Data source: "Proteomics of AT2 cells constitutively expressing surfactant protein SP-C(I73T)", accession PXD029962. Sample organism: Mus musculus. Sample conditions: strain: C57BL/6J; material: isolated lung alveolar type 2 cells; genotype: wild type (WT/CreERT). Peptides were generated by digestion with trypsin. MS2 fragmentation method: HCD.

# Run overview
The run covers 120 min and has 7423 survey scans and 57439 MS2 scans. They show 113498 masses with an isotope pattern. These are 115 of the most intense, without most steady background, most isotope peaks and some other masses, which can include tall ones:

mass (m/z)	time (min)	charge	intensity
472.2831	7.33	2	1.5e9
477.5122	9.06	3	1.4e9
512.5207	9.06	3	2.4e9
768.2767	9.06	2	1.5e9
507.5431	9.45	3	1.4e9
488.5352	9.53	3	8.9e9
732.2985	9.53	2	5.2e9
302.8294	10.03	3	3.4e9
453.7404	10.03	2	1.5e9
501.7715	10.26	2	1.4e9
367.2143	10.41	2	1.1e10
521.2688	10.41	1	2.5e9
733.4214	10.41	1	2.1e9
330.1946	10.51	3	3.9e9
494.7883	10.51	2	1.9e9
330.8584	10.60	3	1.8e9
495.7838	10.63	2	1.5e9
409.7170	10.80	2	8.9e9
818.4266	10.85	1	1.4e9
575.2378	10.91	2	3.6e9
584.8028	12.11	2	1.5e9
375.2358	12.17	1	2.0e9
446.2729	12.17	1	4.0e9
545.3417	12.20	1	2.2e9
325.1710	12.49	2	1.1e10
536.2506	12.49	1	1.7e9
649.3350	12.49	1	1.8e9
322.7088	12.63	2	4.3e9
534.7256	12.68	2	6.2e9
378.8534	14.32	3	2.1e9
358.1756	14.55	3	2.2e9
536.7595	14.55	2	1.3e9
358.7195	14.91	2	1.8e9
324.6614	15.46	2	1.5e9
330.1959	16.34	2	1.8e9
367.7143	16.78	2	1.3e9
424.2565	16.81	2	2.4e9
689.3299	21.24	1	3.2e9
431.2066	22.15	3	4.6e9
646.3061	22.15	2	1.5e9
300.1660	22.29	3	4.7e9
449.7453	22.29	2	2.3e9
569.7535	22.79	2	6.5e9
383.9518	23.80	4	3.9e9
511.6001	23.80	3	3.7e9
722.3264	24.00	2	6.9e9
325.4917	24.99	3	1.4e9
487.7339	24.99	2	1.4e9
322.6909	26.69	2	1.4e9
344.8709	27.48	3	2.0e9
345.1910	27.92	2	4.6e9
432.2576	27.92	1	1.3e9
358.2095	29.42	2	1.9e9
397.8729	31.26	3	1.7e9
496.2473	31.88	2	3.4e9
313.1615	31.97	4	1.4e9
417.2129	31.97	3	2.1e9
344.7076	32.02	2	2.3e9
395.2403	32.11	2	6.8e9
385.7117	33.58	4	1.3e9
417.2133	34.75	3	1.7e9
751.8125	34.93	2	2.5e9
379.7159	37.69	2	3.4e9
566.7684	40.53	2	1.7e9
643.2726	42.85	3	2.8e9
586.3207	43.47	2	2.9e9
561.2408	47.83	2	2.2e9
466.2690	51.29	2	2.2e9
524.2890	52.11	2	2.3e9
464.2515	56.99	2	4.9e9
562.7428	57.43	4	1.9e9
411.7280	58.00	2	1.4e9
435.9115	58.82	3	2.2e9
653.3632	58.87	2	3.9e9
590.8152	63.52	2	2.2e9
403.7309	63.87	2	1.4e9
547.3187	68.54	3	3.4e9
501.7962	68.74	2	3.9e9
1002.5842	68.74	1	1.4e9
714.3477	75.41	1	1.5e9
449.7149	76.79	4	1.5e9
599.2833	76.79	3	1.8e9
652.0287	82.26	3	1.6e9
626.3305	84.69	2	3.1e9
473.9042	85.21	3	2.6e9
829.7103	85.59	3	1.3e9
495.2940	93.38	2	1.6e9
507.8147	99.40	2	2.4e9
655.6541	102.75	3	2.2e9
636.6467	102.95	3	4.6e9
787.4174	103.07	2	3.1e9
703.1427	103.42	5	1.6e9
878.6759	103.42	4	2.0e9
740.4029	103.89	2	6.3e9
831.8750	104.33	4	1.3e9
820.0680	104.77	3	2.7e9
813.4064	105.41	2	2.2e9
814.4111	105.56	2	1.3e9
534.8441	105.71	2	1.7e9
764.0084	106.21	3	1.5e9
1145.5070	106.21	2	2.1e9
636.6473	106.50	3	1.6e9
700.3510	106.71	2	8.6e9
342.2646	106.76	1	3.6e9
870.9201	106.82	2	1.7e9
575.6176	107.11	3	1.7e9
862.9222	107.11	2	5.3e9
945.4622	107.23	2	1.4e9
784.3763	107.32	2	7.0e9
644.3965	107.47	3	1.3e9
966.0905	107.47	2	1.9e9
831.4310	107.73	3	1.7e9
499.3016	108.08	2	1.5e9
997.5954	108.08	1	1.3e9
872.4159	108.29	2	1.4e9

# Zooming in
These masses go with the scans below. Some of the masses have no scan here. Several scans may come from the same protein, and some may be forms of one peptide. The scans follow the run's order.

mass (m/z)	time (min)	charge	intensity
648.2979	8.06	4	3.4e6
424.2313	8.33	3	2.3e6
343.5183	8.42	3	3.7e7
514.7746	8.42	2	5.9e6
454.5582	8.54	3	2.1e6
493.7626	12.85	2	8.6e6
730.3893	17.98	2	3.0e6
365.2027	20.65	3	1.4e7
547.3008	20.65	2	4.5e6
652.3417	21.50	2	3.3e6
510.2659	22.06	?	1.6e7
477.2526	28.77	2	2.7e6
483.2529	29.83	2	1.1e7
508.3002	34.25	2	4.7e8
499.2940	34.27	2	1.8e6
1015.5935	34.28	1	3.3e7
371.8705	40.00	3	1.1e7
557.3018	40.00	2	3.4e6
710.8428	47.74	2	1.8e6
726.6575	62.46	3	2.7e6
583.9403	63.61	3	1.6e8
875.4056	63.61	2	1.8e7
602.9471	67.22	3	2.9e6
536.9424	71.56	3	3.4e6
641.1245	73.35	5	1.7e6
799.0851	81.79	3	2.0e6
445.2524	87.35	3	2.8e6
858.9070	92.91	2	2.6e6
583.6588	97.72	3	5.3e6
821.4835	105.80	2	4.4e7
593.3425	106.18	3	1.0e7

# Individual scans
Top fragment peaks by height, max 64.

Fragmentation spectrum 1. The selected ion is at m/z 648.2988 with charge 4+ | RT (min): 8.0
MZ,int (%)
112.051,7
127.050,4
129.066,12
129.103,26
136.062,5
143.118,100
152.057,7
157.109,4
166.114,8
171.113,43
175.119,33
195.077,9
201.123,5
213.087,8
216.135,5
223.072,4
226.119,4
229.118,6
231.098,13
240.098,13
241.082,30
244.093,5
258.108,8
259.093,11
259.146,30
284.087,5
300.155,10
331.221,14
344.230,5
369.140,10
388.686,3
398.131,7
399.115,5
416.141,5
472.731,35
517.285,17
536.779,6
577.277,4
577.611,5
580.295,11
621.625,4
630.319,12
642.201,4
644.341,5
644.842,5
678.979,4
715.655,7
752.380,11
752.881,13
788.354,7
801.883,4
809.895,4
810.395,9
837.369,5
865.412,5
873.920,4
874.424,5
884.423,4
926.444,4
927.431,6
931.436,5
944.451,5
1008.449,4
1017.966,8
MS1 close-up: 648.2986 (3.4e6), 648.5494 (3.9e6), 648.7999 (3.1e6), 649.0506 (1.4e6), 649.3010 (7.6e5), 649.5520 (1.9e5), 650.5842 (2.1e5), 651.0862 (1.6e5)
Annotated peaks:
- 175.12: y1
- 331.22: y2
- 166.11: y2++
- 517.29: y4
- 259.15: y4++
- 388.69: y7++
- 944.45: y9
- 472.73: y9++
- 536.78: y10++
- 580.30: y11++
- 644.34: y12++
- 752.38: y14++
- 809.90: y15++
- 873.92: y16++
- 931.44: y17++
- 171.11: b2
- 300.16: b3
- 157.11: y1-H2O
- 926.44: y9-H2O
- 927.43: y9-NH3
- 865.41: y16-NH3++
- 1008.45: y19-H2O++
- 143.12: a2
- 129.07: internal AG
- 201.12: internal VE-CO
- 216.14: internal KS
- 226.12: internal PAG
- 229.12: internal VE
- 231.10: internal EE-CO
- 240.10: internal EQ-H2O
- 241.08: internal EE-H2O
- 244.09: internal DQ
- 258.11: internal EQ
- 259.09: internal EE
- 344.23: internal KSK
- 416.14: internal QGDD
- 644.84: y12++ iso1
- 752.88: y14++ iso1
- 874.42: y16++ iso1
Assignment: AVEEQGDDQDSEKSKPAGSDGERR
Certainty: 99%

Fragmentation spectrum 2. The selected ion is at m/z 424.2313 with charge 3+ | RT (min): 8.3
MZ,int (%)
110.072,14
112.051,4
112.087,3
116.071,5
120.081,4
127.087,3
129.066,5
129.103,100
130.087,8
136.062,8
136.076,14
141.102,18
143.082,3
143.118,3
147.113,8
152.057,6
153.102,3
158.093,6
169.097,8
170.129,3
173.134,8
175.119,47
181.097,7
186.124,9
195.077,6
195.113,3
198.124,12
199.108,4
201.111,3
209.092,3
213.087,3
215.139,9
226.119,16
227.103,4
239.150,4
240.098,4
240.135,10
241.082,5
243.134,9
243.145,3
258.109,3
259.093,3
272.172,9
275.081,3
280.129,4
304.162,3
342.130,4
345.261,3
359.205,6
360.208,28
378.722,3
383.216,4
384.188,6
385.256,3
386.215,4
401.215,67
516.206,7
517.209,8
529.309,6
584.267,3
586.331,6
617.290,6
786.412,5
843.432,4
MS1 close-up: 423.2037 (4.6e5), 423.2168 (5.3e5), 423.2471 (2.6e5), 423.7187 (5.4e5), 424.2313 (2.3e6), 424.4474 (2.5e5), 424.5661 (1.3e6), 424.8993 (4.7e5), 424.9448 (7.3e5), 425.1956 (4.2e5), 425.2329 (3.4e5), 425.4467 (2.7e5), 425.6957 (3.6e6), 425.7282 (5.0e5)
Annotated peaks:
- 175.12: y1
- 304.16: y2
- 401.22: y3
- 201.11: y3++
- 529.31: y4
- 786.41: y6
- 243.15: b2
- 158.09: y1-NH3
- 384.19: y3-NH3
- 226.12: b2-NH3
- 112.09: imm. R-NH3
Assignment: GK(+57.02)LEEQKPER
Certainty: 30%
Competing matches: GKLEEQK(+57.02)PER, probability 25%; (+57.02)-GKLEEQKPER, probability 10%; another sequence or form, probability 35%
The peaks do not settle the modification site.

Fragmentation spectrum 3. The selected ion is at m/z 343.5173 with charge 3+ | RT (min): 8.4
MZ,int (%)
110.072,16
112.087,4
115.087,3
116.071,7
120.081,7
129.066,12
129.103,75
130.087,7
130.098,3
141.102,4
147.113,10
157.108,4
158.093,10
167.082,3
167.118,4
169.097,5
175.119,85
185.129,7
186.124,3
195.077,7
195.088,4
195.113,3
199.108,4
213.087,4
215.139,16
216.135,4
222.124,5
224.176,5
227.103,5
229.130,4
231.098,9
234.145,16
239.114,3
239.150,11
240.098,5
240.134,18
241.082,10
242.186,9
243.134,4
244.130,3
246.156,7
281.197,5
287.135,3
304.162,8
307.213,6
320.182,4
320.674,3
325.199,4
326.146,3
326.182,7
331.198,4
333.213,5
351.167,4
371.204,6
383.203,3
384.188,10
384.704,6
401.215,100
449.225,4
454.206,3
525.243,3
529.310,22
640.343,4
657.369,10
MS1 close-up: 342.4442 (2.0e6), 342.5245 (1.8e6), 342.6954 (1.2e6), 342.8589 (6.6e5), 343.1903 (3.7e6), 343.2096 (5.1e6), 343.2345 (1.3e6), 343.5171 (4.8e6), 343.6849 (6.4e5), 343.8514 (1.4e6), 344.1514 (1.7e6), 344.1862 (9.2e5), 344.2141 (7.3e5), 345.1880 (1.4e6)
Annotated peaks:
- 175.12: y1
- 304.16: y2
- 401.22: y3
- 529.31: y4
- 657.37: y5
- 243.13: b2
- 157.11: y1-H2O
- 158.09: y1-NH3
- 287.14: y2-NH3
- 383.20: y3-H2O
- 384.19: y3-NH3
- 640.34: y5-NH3
- 320.18: y5-H2O++
- 320.67: y5-NH3++
- 384.70: y6-H2O++
- 449.23: y7-H2O++
- 215.14: a2
- 199.11: internal PE-CO
- 227.10: internal PE
- 112.09: imm. R-NH3
Assignment: LEEQKPER
Certainty: 99%

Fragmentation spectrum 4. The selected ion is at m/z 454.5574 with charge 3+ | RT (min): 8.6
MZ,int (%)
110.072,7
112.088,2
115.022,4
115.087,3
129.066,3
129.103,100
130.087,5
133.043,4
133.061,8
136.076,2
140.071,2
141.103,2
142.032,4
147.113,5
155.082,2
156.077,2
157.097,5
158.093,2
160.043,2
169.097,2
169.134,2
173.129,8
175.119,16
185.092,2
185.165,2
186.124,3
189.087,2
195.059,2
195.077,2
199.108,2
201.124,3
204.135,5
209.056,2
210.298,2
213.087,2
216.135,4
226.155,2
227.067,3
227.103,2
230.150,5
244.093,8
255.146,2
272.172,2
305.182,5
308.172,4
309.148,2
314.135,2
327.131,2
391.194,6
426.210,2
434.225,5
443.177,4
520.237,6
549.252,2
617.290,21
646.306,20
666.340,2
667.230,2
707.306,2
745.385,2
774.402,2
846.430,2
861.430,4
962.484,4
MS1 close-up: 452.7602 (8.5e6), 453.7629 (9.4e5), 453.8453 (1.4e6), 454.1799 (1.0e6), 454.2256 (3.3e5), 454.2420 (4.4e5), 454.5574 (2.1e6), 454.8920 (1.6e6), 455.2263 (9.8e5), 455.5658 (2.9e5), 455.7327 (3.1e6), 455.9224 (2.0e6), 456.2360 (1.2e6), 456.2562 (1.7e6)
Annotated peaks:
- 147.11: y1
- 204.14: y2
- 305.18: y3
- 434.23: y4
- 549.25: y5
- 646.31: y6
- 774.40: y7
- 861.43: y8
- 962.48: y9
- 157.10: b2
- 130.09: y1-NH3
- 186.12: y2-H2O
- 520.24: b10-H2O++
- 129.10: a2
- 185.09: internal PD-CO
- 189.09: internal TS
- 213.09: internal PD
- 216.14: internal SK
- 226.16: internal KP
- 244.09: internal DQ
- 443.18: internal PDET
Assignment: GVDQTSKPDETGK
Certainty: 99%

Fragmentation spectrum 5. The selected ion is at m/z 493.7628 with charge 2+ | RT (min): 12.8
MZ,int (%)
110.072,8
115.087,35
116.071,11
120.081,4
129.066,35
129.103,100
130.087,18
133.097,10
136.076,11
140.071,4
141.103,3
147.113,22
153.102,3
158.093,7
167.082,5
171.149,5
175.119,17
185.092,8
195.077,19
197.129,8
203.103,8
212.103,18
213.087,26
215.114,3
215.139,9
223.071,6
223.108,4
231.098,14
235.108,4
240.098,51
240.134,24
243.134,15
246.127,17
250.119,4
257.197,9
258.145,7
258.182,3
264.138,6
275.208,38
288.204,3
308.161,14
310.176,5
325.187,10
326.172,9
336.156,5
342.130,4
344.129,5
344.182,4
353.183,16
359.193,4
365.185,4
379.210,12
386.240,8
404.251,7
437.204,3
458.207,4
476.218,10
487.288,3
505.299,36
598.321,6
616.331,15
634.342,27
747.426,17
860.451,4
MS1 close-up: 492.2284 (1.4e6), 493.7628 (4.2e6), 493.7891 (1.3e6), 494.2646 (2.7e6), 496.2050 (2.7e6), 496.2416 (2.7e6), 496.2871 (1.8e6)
Annotated peaks:
- 147.11: y1
- 275.21: y2
- 404.25: y3
- 505.30: y4
- 634.34: y5
- 747.43: y6
- 240.10: b2
- 353.18: b3
- 129.10: y1-H2O
- 130.09: y1-NH3
- 257.20: y2-H2O
- 258.18: y2-NH3
- 386.24: y3-H2O
- 487.29: y4-H2O
- 616.33: y5-H2O
- 223.07: b2-NH3
- 336.16: b3-NH3
- 212.10: a2
- 325.19: a3
- 326.17: internal LET-H2O
- 344.18: internal LET
- 359.19: internal TEK
Assignment: (-17.03)-QQLETEKK
Certainty: 99%

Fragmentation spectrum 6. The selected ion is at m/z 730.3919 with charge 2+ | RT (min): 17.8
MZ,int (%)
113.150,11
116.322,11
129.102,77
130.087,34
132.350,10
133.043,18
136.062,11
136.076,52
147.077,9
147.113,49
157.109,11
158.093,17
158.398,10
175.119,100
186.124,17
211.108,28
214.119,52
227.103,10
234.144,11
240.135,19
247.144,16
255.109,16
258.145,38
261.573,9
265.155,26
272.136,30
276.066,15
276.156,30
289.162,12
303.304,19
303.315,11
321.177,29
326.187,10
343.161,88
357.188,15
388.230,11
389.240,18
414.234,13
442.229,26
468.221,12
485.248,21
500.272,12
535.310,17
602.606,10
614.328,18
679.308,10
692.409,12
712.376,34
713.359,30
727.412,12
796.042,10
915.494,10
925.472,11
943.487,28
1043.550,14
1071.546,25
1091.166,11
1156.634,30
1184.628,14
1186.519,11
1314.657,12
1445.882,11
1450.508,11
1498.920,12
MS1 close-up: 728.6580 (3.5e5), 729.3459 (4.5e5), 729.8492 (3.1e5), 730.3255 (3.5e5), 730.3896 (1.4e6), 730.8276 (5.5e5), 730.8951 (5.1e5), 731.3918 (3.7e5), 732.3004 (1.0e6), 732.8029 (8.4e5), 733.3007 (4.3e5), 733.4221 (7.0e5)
Annotated peaks:
- 147.11: y1
- 276.16: y2
- 389.24: y3
- 357.19: b3
- 614.33: b5
- 727.41: b6
- 943.49: b8
- 1071.55: b9
- 1184.63: b10
- 129.10: y1-H2O
- 130.09: y1-NH3
- 258.15: y2-H2O
- 500.27: y4-NH3
- 925.47: b8-H2O
- 915.49: a8
- 1043.55: a9
- 1156.63: a10
Assignment: RAEKELSEQIEK
Certainty: 99%

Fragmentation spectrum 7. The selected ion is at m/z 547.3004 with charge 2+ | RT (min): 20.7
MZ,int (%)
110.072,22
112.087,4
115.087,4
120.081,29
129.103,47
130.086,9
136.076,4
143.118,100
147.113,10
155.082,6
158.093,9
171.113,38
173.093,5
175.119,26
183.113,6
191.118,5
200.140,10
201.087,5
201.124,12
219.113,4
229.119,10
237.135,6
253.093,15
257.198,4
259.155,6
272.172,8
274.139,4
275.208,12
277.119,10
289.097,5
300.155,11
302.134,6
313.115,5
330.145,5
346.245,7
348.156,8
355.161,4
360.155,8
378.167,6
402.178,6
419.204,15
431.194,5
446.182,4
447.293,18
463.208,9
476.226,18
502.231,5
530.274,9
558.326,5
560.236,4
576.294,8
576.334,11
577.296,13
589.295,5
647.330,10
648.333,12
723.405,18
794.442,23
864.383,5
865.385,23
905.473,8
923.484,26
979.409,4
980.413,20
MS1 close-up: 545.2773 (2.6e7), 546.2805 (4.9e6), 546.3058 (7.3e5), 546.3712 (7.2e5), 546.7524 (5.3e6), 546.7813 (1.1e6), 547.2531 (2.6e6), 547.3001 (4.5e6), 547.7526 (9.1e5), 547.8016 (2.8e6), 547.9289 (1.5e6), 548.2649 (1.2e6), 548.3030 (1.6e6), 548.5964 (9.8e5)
Annotated peaks:
- 147.11: y1
- 275.21: y2
- 346.25: y3
- 447.29: y4
- 576.33: y5
- 723.41: y6
- 794.44: y7
- 923.48: y8
- 171.11: b2
- 300.16: b3
- 129.10: y1-H2O
- 130.09: y1-NH3
- 257.20: y2-H2O
- 558.33: y5-H2O
- 905.47: y8-H2O
- 143.12: a2
- 155.08: internal TA-H2O
- 173.09: internal TA
- 191.12: internal AF-CO
- 200.14: internal AK
- 201.09: internal EA
- 201.12: internal VE-CO
- 219.11: internal AF
- 229.12: internal VE
- 277.12: internal FE
- 302.13: internal ETA
- 330.15: internal EAF-H2O
- 348.16: internal EAF
- 360.16: internal FET-H2O
- 378.17: internal FET
- 120.08: imm. F
Assignment: AVEAFETAKK
Certainty: 99%

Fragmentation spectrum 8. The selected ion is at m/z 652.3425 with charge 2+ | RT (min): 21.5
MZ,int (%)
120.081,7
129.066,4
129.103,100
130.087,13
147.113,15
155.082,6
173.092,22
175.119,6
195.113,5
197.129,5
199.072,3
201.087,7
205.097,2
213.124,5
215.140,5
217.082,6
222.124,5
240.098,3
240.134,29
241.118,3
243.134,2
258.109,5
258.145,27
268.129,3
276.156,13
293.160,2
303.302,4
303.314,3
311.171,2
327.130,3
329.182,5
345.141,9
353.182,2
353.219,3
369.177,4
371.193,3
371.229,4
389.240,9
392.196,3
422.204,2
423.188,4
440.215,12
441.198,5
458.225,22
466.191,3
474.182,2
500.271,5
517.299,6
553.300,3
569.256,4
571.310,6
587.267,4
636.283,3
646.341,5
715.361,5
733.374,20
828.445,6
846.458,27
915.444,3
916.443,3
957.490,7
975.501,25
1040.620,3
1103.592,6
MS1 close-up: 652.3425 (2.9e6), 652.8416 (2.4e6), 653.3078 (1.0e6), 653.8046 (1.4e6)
Relative to scan 6, this peptide measures about 156.10 Da lighter. Shared peaks include that scan's y1, y2 and y3. Moved by the same mass: that scan's b3 to 201.09 (b2 here), b5 to 458.23 (b4 here), b6 to 571.31 (b5 here), b9 to 915.44 (b8 here).
Annotated peaks:
- 147.11: y1
- 276.16: y2
- 389.24: y3
- 517.30: y4
- 646.34: y5
- 733.37: y6
- 846.46: y7
- 975.50: y8
- 1103.59: y9
- 201.09: b2
- 329.18: b3
- 458.23: b4
- 571.31: b5
- 915.44: b8
- 129.10: y1-H2O
- 130.09: y1-NH3
- 258.15: y2-H2O
- 371.23: y3-H2O
- 500.27: y4-NH3
- 715.36: y6-H2O
- 828.45: y7-H2O
- 957.49: y8-H2O
- 311.17: b3-H2O
- 440.22: b4-H2O
- 441.20: b4-NH3
- 553.30: b5-H2O
- 173.09: a2
- 199.07: internal SE-H2O
- 215.14: internal EL-CO
- 217.08: internal SE
- 240.10: internal EQ-H2O
- 243.13: internal EL
- 258.11: internal EQ
- 327.13: internal SEQ-H2O
- 345.14: internal SEQ
- 353.18: internal EQI-H2O
- 371.19: internal EQI
- 916.44: b8 iso1
Assignment: AEKELSEQIEK
Certainty: 99%

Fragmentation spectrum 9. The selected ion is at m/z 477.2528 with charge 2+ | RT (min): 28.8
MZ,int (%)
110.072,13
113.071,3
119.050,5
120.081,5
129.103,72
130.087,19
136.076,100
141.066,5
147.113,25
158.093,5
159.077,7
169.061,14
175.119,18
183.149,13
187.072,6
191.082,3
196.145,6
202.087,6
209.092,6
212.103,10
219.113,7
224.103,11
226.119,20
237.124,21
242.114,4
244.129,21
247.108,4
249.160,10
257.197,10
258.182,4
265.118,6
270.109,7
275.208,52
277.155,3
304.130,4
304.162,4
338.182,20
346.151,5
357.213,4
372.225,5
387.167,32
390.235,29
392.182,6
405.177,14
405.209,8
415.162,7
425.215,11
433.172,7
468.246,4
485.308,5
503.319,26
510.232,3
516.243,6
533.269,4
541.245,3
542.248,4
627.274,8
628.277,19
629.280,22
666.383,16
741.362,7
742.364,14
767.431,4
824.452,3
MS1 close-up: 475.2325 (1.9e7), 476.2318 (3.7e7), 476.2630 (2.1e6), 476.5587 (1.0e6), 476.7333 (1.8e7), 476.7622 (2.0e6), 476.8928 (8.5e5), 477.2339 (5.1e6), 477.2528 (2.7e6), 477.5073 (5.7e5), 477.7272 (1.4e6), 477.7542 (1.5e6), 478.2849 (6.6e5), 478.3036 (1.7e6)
Annotated peaks:
- 147.11: y1
- 275.21: y2
- 390.24: y3
- 503.32: y4
- 666.38: y5
- 767.43: y6
- 824.45: y7
- 187.07: b2
- 129.10: y1-H2O
- 130.09: y1-NH3
- 257.20: y2-H2O
- 258.18: y2-NH3
- 372.23: y3-H2O
- 485.31: y4-H2O
- 169.06: b2-H2O
- 270.11: b3-H2O
- 433.17: b4-H2O
- 159.08: a2
- 468.25: precursor-H2O++
- 237.12: internal TY-CO
- 244.13: internal DK
- 247.11: internal TY-H2O
- 249.16: internal YI-CO
- 265.12: internal TY
- 277.16: internal YI
- 357.21: internal IDK
- 392.18: internal YID
- 136.08: imm. Y
Assignment: EGTYIDKK
Certainty: 99%

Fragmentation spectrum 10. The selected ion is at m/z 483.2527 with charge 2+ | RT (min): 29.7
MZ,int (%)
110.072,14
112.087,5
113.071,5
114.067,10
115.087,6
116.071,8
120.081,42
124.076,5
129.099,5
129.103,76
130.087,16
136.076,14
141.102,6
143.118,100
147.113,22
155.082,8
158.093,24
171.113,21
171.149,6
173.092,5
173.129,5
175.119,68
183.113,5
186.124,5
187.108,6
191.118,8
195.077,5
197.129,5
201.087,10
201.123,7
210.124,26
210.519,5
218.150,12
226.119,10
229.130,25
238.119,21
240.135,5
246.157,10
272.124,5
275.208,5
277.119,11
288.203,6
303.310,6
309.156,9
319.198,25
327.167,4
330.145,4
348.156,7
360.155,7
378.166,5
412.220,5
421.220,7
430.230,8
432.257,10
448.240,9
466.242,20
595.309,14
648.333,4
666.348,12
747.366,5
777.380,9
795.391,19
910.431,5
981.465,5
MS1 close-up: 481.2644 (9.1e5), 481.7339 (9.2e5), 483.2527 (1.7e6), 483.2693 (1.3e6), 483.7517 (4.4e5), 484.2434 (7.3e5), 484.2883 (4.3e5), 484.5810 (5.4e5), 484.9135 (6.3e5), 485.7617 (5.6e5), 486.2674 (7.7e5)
Compared with scan 7, this peptide measures about 128.10 Da lighter. Shared peaks include scan 7's b2 and y1. Shifted by that mass: scan 7's y3 to 218.15 (y2 here), y4 to 319.20 (y3 here), y5 to 448.24 (y4 here), y6 to 595.31 (y5 here), y7 to 666.35 (y6 here).
Annotated peaks:
- 147.11: y1
- 218.15: y2
- 319.20: y3
- 448.24: y4
- 595.31: y5
- 666.35: y6
- 795.39: y7
- 171.11: b2
- 129.10: y1-H2O
- 130.09: y1-NH3
- 201.12: y2-NH3
- 430.23: y4-H2O
- 648.33: y6-H2O
- 777.38: y7-H2O
- 143.12: a2
- 330.15: internal EAF-H2O
- 348.16: internal EAF
- 360.16: internal FET-H2O
- 378.17: internal FET
- 120.08: imm. F
Assignment: AVEAFETAK
Certainty: 99%

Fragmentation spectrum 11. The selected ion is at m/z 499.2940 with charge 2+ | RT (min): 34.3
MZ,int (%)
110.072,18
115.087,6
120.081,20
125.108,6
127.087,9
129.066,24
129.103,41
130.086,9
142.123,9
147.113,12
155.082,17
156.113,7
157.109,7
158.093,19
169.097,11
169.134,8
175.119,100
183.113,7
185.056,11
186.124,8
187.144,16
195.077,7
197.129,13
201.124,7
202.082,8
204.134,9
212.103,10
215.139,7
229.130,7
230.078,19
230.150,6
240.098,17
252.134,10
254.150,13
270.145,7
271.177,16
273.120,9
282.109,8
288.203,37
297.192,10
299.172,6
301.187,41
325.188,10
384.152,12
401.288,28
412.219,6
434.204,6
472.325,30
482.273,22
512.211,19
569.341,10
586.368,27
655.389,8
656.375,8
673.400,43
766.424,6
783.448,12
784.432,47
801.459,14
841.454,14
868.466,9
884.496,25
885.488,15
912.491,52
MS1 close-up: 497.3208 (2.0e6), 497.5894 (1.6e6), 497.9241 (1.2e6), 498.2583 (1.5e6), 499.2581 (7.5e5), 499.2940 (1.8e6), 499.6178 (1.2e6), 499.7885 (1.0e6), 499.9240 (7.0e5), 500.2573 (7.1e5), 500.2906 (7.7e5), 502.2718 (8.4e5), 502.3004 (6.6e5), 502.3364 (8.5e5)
Annotated peaks:
- 175.12: y1
- 288.20: y2
- 401.29: y3
- 472.33: y4
- 586.37: y5
- 673.40: y6
- 801.46: y7
- 884.50: y8
- 197.13: b2
- 325.19: b3
- 412.22: b4
- 157.11: y1-H2O
- 158.09: y1-NH3
- 271.18: y2-NH3
- 569.34: y5-NH3
- 655.39: y6-H2O
- 656.38: y6-NH3
- 783.45: y7-H2O
- 784.43: y7-NH3
- 169.13: a2
- 297.19: a3
- 202.08: internal SN
- 212.10: internal T(-18.01)Q
- 273.12: internal SNA
- 299.17: internal NAI
Assignment: IT(-18.01)QSNAILR
Certainty: 90%

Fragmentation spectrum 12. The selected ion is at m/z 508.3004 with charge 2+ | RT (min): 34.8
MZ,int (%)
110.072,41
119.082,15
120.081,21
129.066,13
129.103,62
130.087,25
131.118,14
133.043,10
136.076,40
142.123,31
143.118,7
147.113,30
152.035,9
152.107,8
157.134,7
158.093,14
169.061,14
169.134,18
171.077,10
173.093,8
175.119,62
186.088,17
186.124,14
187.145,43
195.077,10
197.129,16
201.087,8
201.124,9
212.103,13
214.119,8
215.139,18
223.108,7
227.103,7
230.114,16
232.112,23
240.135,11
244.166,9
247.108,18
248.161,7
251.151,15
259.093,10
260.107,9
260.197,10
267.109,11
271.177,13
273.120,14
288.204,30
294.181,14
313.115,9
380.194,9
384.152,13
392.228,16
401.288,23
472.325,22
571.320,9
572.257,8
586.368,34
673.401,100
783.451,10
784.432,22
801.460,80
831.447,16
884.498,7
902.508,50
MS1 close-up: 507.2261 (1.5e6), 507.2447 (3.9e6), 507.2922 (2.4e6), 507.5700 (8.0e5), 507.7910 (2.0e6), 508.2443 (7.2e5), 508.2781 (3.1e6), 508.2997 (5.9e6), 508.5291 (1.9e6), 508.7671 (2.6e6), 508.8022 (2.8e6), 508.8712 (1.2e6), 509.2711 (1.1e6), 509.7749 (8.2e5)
Compared with scan 11, this peptide measures about 18.01 Da heavier. Recurring here: scan 11's y1, y2, y3, y4, y5, y6 and y7. Shifted by that mass: scan 11's b2 to 215.14, y8 to 902.51.
Annotated peaks:
- 175.12: y1
- 288.20: y2
- 401.29: y3
- 472.33: y4
- 586.37: y5
- 673.40: y6
- 801.46: y7
- 902.51: y8
- 215.14: b2
- 158.09: y1-NH3
- 271.18: y2-NH3
- 783.45: y7-H2O
- 784.43: y7-NH3
- 392.23: y7-H2O++
- 884.50: y8-H2O
- 197.13: b2-H2O
- 187.15: a2
- 186.09: internal NA
- 212.10: internal TQ-H2O
- 230.11: internal TQ
- 273.12: internal SNA
Assignment: ITQSNAILR
Certainty: 99%

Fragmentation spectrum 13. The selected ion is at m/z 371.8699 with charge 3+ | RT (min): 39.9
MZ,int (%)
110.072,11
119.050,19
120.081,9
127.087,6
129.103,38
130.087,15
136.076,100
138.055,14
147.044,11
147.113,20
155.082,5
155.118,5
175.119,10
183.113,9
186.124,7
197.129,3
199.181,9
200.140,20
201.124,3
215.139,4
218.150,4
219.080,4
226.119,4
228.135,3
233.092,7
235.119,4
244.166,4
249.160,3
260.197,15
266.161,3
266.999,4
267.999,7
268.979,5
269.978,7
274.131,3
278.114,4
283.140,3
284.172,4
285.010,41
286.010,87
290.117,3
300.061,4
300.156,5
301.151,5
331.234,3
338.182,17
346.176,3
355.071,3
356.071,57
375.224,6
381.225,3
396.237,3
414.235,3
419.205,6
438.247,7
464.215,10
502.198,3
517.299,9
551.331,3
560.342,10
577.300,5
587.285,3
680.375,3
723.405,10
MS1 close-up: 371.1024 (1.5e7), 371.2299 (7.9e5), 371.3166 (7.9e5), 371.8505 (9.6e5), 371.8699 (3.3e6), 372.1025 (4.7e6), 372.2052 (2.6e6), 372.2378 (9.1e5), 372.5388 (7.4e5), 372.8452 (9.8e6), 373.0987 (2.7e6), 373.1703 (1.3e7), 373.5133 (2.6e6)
Annotated peaks:
- 147.11: y1
- 260.20: y2
- 375.22: y3
- 560.34: y5
- 723.41: y6
- 278.11: b2
- 129.10: y1-H2O
- 130.09: y1-NH3
- 301.15: internal GKD
- 414.24: internal GKDL
- 464.22: internal YGKD
- 136.08: imm. Y
Assignment: YNLYGKDLK
Certainty: 99%
Likely interfering peptide: AM(+15.99)AM(+15.99)ELGPHK/3 at m/z 372.85, with b2 219.08, y2 284.17, b3 290.12, y3 381.23, y4 438.25, y5 551.33, y6 680.38

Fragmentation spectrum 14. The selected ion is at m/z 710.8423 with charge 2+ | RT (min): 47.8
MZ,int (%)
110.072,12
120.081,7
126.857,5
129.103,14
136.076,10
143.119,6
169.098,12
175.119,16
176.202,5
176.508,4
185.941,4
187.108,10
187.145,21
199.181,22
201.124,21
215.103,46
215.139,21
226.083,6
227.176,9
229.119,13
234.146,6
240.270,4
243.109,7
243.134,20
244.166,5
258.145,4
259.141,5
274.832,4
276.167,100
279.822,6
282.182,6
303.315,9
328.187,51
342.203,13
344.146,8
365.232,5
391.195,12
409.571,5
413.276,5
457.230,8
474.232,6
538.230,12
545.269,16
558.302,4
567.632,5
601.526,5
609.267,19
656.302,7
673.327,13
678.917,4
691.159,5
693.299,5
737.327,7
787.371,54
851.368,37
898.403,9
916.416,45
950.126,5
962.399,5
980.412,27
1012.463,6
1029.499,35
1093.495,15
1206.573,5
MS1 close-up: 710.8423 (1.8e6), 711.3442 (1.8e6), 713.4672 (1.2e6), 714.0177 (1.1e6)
Annotated peaks:
- 175.12: y1
- 276.17: y2
- 391.20: y3
- 538.23: y4
- 609.27: y5
- 737.33: y6
- 851.37: y7
- 980.41: y8
- 1093.50: y9
- 1206.57: y10
- 215.10: b2
- 328.19: b3
- 259.14: y2-NH3
- 474.23: y4-CH4SO
- 545.27: y5-CH4SO
- 673.33: y6-CH4SO
- 787.37: y7-CH4SO
- 916.42: y8-CH4SO
- 962.40: y8-H2O
- 1029.50: y9-CH4SO
- 187.11: a2
- 199.18: internal IL-CO
- 201.12: internal DI-CO
- 215.14: internal LE-CO
- 227.18: internal IL
- 229.12: internal DI
- 243.11: internal NQ
- 243.13: internal LE
- 342.20: internal DIL
Assignment: VDILENQAM(+15.99)DTR
Certainty: 99%

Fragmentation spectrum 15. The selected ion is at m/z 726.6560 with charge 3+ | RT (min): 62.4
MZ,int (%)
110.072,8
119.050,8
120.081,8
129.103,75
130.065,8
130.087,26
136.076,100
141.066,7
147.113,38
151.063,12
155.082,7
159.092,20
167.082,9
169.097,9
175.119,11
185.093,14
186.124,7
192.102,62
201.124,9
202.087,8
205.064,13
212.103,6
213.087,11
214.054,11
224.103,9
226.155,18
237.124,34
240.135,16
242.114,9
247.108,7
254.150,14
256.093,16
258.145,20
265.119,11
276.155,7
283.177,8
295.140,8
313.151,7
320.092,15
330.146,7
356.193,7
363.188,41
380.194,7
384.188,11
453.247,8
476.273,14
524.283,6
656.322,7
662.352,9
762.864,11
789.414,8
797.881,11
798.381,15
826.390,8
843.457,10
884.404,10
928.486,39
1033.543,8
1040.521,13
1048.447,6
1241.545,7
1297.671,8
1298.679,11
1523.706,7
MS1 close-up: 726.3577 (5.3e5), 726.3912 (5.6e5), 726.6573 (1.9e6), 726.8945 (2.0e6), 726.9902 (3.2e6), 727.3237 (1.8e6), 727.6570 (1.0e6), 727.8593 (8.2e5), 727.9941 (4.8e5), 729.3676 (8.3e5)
Annotated peaks:
- 147.11: y1
- 276.16: y2
- 363.19: y3
- 476.27: y4
- 662.35: y5
- 1033.54: y8
- 656.32: y10++
- 1523.71: y12
- 797.88: y13++
- 265.12: b2
- 129.10: y1-H2O
- 130.09: y1-NH3
- 258.15: y2-H2O
- 247.11: b2-H2O
- 237.12: a2
- 320.09: internal M(+15.99)GD
- 136.08: imm. Y
- 159.09: imm. W
- 798.38: y13++ iso1
Assignment: YTM(+15.99)GDAPDYDRSQWLSEK
Certainty: 99%

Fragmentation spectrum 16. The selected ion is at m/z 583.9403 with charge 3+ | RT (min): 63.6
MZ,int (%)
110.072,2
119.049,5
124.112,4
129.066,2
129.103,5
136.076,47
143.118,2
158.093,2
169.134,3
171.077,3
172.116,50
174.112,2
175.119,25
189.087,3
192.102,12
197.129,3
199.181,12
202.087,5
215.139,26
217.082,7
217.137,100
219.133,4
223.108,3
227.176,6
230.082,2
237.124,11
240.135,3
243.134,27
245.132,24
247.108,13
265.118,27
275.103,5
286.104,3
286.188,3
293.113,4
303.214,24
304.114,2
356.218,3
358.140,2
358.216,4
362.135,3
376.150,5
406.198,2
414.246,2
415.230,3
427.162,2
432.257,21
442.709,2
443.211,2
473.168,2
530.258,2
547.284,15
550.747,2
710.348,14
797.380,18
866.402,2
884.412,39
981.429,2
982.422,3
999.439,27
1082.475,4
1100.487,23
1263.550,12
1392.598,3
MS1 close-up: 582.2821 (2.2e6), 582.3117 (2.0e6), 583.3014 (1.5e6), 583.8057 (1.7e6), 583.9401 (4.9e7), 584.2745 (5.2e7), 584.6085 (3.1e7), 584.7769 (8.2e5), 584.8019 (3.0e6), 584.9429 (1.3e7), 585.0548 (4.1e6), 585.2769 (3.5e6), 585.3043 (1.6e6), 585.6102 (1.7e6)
Annotated peaks:
- 175.12: y1
- 303.21: y2
- 432.26: y3
- 547.28: y4
- 710.35: y5
- 797.38: y6
- 884.41: y7
- 442.71: y7++
- 999.44: y8
- 1100.49: y9
- 550.75: y9++
- 1263.55: y10
- 1392.60: y11
- 245.13: b2
- 358.22: b3
- 866.40: b7
- 158.09: y1-NH3
- 286.19: y2-NH3
- 414.25: y3-H2O
- 415.23: y3-NH3
- 530.26: y4-NH3
- 981.43: y8-H2O
- 982.42: y8-NH3
- 1082.48: y9-H2O
- 217.14: a2
- 189.09: internal TD-CO
- 199.18: internal LL-CO
- 215.14: internal LE-CO
- 217.08: internal TD
- 227.18: internal LL
- 237.12: internal YT-CO
- 243.13: internal LE
- 247.11: internal YT-H2O
- 265.12: internal YT
- 275.10: internal EY-H2O
- 286.10: internal TDS-H2O
- 293.11: internal EY
- 304.11: internal TDS
- 356.22: internal LLE
- 406.20: internal LEY
- 136.08: imm. Y
Assignment: MLLEYTDSSYDEKR
Certainty: 99%

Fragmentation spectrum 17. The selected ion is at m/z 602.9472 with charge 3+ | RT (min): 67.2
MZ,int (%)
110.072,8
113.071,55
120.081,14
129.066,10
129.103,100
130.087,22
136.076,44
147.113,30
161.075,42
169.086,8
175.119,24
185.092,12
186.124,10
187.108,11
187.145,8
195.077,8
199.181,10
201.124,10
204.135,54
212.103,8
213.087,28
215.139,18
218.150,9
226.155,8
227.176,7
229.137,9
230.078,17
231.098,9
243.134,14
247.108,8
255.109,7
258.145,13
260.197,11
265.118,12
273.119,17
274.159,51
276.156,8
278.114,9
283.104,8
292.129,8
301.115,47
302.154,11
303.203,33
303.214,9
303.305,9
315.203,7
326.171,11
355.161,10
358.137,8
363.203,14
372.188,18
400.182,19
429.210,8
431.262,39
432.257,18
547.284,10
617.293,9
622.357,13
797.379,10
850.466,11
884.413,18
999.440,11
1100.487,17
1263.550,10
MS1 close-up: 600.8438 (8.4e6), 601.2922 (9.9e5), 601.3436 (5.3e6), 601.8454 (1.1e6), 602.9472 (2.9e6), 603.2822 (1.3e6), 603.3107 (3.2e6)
Relative to scan 16, the neutral mass is about 57.02 Da heavier. The peaks in common include scan 16's y2, y3, y4, y6, y7, y8, y9 and y10. Moved by the same mass: scan 16's b2 to 302.15.
Annotated peaks:
- 175.12: y1
- 303.21: y2
- 432.26: y3
- 547.28: y4
- 797.38: y6
- 884.41: y7
- 999.44: y8
- 1100.49: y9
- 1263.55: y10
- 302.15: b2
- 161.08: a1
- 274.16: a2
- 136.08: imm. Y
Assignment: (+57.02)-MLLEYTDSSYDEKR
Certainty: 55%
Competing matches: M(+57.02)LLEYTDSSYDEKR, probability 10%; another sequence or form, probability 35%
The peaks do not settle the modification site.

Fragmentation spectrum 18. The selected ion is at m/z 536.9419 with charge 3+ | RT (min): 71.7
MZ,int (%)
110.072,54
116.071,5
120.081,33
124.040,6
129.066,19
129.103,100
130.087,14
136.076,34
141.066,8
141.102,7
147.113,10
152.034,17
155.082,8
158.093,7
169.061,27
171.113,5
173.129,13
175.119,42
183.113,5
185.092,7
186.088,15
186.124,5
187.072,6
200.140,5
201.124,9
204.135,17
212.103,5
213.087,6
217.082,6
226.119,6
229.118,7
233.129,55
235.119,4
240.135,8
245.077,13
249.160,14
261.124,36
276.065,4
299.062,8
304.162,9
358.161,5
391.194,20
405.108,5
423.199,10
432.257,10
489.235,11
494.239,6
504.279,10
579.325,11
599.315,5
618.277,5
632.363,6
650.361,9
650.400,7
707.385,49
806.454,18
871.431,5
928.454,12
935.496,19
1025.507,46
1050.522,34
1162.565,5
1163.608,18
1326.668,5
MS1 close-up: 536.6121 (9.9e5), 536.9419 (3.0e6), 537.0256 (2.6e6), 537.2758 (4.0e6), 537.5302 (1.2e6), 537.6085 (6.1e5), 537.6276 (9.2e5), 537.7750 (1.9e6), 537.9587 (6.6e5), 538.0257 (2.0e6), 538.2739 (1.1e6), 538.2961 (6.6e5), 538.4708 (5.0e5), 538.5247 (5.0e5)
Annotated peaks:
- 175.12: y1
- 304.16: y2
- 432.26: y3
- 579.33: y4
- 650.36: y5
- 707.39: y6
- 806.45: y7
- 935.50: y8
- 1050.52: y9
- 1163.61: y10
- 1326.67: y11
- 186.09: b2
- 169.06: b2-NH3
- 158.09: a2
- 358.16: internal IDE
- 489.24: internal PYID
- 618.28: internal PYIDE
- 120.08: imm. F
- 136.08: imm. Y
Assignment: GQPYIDEVGAFKER
Certainty: 99%

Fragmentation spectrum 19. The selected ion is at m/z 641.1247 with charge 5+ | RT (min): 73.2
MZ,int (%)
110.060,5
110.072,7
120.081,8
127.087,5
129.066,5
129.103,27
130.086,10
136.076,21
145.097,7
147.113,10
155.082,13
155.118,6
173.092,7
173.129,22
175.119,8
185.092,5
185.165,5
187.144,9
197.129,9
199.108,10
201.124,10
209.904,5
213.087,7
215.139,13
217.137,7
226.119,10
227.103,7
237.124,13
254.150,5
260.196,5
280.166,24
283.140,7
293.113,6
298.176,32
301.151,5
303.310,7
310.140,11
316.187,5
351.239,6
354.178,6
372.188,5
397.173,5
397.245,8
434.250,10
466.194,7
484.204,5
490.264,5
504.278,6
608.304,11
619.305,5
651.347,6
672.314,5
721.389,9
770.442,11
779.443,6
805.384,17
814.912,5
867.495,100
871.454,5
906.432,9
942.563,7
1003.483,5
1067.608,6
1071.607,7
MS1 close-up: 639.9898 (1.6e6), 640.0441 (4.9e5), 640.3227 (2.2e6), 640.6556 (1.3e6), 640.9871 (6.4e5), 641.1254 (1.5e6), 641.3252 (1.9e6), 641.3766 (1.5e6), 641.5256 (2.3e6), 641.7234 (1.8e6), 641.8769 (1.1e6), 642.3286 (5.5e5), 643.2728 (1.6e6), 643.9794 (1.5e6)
Annotated peaks:
- 147.11: y1
- 145.10: y3++
- 504.28: y5
- 651.35: y6
- 779.44: y7
- 814.91: y14++
- 871.45: y15++
- 173.09: b2
- 301.15: b4
- 372.19: b5
- 129.10: y1-H2O
- 130.09: y1-NH3
- 201.12: y2-NH3
- 155.08: b2-H2O
- 226.12: b3-H2O
- 283.14: b4-H2O
- 354.18: b5-H2O
- 310.14: internal PPD
- 397.17: internal PPDS
- 484.20: internal PPDSS
- 110.07: imm. H
- 120.08: imm. F
- 136.08: imm. Y
Assignment: ATAGAPPDSSLVTYELHSRPEQDKFSQAAK
Certainty: 90%

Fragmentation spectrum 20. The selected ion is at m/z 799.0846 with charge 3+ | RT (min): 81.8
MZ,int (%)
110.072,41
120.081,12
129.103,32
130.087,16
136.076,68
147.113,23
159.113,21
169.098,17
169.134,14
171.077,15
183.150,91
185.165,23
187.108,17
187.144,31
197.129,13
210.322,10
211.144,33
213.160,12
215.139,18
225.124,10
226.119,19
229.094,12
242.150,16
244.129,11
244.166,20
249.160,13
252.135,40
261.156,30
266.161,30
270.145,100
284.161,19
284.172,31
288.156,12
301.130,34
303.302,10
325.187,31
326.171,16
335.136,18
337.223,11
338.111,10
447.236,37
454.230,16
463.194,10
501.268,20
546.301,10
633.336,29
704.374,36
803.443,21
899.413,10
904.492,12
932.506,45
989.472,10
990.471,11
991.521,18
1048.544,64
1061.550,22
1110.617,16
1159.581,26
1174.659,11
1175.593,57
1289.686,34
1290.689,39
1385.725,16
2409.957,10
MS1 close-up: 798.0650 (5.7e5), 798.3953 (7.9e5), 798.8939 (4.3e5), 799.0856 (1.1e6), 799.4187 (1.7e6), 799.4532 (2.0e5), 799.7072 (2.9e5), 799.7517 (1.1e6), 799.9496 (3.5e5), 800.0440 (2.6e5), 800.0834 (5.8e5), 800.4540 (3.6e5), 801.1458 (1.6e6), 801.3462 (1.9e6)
Annotated peaks:
- 147.11: y1
- 284.17: y2
- 447.24: y3
- 546.30: y4
- 633.34: y5
- 704.37: y6
- 803.44: y7
- 904.49: y8
- 991.52: y9
- 1048.54: y10
- 1289.69: y12
- 187.11: b2
- 288.16: b3
- 129.10: y1-H2O
- 130.09: y1-NH3
- 266.16: y2-H2O
- 1159.58: y11-NH3
- 169.10: b2-H2O
- 270.15: b3-H2O
- 989.47: b10-H2O
- 159.11: a2
- 187.14: internal TL-CO
- 197.13: internal TL-H2O
- 215.14: internal TL
- 226.12: internal GSV-H2O
- 229.09: internal NN
- 242.15: internal LQ
- 244.13: internal GSV
- 301.13: internal YH
- 463.19: internal YANN
- 110.07: imm. H
- 136.08: imm. Y
- 990.47: b10-H2O iso1
- 1290.69: y12 iso1
Assignment: VSTLYANNGSVLQGSTVASVYHK
Certainty: 99%
Likely interfering peptide: LVPINEGGTTELLNK/2 at m/z 799.45, with b2 213.16, y2 261.16, y9 932.51, y10 1061.55, y11 1175.59, y13 1385.73

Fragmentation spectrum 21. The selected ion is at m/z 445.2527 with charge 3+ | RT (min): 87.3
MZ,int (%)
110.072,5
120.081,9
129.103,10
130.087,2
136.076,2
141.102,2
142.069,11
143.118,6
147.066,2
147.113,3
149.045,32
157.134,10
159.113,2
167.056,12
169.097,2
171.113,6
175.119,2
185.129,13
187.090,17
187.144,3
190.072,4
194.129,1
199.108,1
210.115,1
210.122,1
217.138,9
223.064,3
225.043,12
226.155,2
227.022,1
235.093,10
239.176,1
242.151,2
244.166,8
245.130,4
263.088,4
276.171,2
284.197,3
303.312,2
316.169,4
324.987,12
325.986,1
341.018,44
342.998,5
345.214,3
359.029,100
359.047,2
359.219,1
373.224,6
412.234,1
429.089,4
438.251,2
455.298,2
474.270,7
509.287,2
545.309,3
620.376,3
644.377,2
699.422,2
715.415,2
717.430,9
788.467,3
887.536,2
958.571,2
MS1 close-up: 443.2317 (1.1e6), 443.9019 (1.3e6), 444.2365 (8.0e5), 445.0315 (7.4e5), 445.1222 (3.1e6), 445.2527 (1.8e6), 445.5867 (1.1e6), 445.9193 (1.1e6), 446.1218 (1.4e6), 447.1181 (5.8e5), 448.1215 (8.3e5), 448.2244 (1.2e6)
Annotated peaks:
- 147.11: y1
- 244.17: y2
- 345.21: y3
- 620.38: y5
- 717.43: y6
- 359.22: y6++
- 788.47: y7
- 887.54: y8
- 958.57: y9
- 263.09: b2
- 129.10: y1-H2O
- 130.09: y1-NH3
- 226.16: y2-H2O
- 455.30: y4-H2O
- 699.42: y6-H2O
- 235.09: a2
- 120.08: imm. F
Assignment: MMIAVAPFKTPK
Certainty: 90%

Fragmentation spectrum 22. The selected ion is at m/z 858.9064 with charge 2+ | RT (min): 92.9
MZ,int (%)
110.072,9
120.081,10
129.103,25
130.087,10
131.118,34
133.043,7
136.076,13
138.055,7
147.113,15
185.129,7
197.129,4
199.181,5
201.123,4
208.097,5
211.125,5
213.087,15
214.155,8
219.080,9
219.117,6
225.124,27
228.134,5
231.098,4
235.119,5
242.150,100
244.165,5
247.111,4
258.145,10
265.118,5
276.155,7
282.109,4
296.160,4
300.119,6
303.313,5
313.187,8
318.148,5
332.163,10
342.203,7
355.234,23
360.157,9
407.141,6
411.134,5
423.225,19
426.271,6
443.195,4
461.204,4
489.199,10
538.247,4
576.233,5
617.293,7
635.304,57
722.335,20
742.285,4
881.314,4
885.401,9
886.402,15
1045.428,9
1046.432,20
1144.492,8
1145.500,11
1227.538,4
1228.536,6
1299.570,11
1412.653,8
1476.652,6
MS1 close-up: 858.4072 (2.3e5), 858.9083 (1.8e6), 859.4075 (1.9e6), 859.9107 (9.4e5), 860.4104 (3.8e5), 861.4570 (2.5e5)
Annotated peaks:
- 147.11: y1
- 276.16: y2
- 423.23: y3
- 538.25: y4
- 635.30: y5
- 722.34: y6
- 885.40: y7
- 1045.43: y8
- 1144.49: y9
- 242.15: b2
- 355.23: b3
- 426.27: b4
- 129.10: y1-H2O
- 130.09: y1-NH3
- 258.15: y2-H2O
- 617.29: y5-H2O
- 1227.54: y10-CH4SO
- 225.12: b2-NH3
- 214.16: a2
- 185.13: internal LA
- 213.09: internal PD
- 219.08: internal AM(+15.99)
- 219.12: internal M(+15.99)V-CO
- 247.11: internal M(+15.99)V
- 282.11: internal SPD-H2O
- 300.12: internal SPD
- 313.19: internal QLA
- 318.15: internal AM(+15.99)V
- 332.16: internal LAM(+15.99)
- 360.16: internal PDF
- 407.14: internal M(+15.99)VC(+57.02)
- 411.13: internal C(+57.02)YS
- 489.20: internal PDFE
- 120.08: imm. F
- 133.04: imm. C(cam)
- 136.08: imm. Y
- 1145.50: y9 iso1
- 1228.54: y10-CH4SO iso1
Assignment: IQLAM(+15.99)VC(+57.02)YSPDFEK
Certainty: 99%

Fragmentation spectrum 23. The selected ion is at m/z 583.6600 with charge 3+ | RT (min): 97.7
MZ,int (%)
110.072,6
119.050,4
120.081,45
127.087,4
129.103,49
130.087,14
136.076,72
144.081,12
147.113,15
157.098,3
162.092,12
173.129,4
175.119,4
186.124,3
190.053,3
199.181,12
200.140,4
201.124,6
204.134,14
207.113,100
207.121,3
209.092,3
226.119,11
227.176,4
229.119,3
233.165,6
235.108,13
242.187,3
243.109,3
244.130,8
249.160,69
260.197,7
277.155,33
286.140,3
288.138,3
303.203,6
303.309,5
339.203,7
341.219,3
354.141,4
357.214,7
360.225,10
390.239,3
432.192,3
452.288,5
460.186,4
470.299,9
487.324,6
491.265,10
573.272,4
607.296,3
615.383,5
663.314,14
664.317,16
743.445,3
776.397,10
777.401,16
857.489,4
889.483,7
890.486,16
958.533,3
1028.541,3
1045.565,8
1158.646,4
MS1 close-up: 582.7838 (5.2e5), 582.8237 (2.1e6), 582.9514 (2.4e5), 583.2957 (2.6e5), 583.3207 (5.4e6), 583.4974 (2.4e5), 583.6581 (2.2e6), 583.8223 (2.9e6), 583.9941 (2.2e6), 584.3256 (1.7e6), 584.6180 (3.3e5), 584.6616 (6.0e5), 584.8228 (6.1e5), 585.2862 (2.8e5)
Annotated peaks:
- 147.11: y1
- 260.20: y2
- 487.32: y4
- 615.38: y5
- 743.45: y6
- 857.49: y7
- 958.53: y8
- 1045.57: y9
- 1158.65: y10
- 235.11: b2
- 129.10: y1-H2O
- 130.09: y1-NH3
- 242.19: y2-H2O
- 470.30: y4-NH3
- 1028.54: y9-NH3
- 207.11: a2
- 341.22: internal NIL
- 357.21: internal LDK
- 120.08: imm. F
Assignment: SFLDKLSTNQQNILK
Certainty: 99%
Likely interfering peptide: YIIIGDMGVGK/2 at m/z 583.32, with y2 204.13, b2 277.16, y3 303.20, y4 360.23, b3 390.24, y5 491.27, y7 663.31, y8 776.40, y9 889.48

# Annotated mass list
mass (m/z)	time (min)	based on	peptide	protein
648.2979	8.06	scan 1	AVEEQGDDQDSEKSKPAGSDGERR	Hnrnpul2
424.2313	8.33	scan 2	GK(+57.02)LEEQKPER (only a guess)	Tpt1, if the peptide is right
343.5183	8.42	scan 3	LEEQKPER	Tpt1
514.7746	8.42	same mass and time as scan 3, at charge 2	LEEQKPER	Tpt1
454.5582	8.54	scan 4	GVDQTSKPDETGK	a variant or close relative of Znf638
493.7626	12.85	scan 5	(-17.03)-QQLETEKK	Ezr
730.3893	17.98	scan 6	RAEKELSEQIEK	Ezr
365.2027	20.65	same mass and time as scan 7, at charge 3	AVEAFETAKK	Sord
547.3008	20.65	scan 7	AVEAFETAKK	Sord
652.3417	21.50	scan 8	AEKELSEQIEK	Ezr
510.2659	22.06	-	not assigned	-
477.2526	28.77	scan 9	EGTYIDKK	Rps11
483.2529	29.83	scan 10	AVEAFETAK	Sord
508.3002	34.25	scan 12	ITQSNAILR	Gstm2 (or a close relative)
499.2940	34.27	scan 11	IT(-18.01)QSNAILR	Gstm2 (or a close relative)
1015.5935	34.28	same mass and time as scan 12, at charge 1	ITQSNAILR	Gstm2 (or a close relative)
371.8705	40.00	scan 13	YNLYGKDLK	Gsta4
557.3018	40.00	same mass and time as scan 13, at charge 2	YNLYGKDLK	Gsta4
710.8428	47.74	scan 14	VDILENQAM(+15.99)DTR	Gstm2
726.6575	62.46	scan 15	YTM(+15.99)GDAPDYDRSQWLSEK	Gstm2 (or a close relative)
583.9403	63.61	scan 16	MLLEYTDSSYDEKR	Gstm1
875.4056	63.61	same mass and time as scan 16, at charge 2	MLLEYTDSSYDEKR	Gstm1
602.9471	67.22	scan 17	(+57.02)-MLLEYTDSSYDEKR (uncertain)	Gstm1, if the peptide is right
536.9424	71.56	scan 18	GQPYIDEVGAFKER	Mpz
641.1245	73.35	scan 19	ATAGAPPDSSLVTYELHSRPEQDKFSQAAK	Dctn2
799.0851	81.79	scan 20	VSTLYANNGSVLQGSTVASVYHK	Pon3
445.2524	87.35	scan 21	MMIAVAPFKTPK	Gsta4
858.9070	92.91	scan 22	IQLAM(+15.99)VC(+57.02)YSPDFEK	Gstm2
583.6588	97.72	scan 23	SFLDKLSTNQQNILK	Tmem33
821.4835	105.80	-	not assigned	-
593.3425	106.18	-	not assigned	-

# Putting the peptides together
- Scans 5, 6 and 8: 3 peptides of Ezrin (Ezr, P26040). These scans cover residues 321-328 and 360-371 of its 586 residues.
- Scans 7 and 10: 2 peptides of Sorbitol dehydrogenase (Sord, Q64442). These scans cover residues 331-340 of its 357 residues.
- Scans 11, 12, 14, 15 and 22: 4 peptides of Glutathione S-transferase Mu 2 (Gstm2, P15626). These scans cover residues 33-50, 70-78 and 97-122 of its 218 residues. 2 of the peptides could also come from a close relative.
- Scans 13 and 21: 2 peptides of Glutathione S-transferase A4 (Gsta4, P24472). These scans cover residues 79-87 and 104-115 of its 222 residues.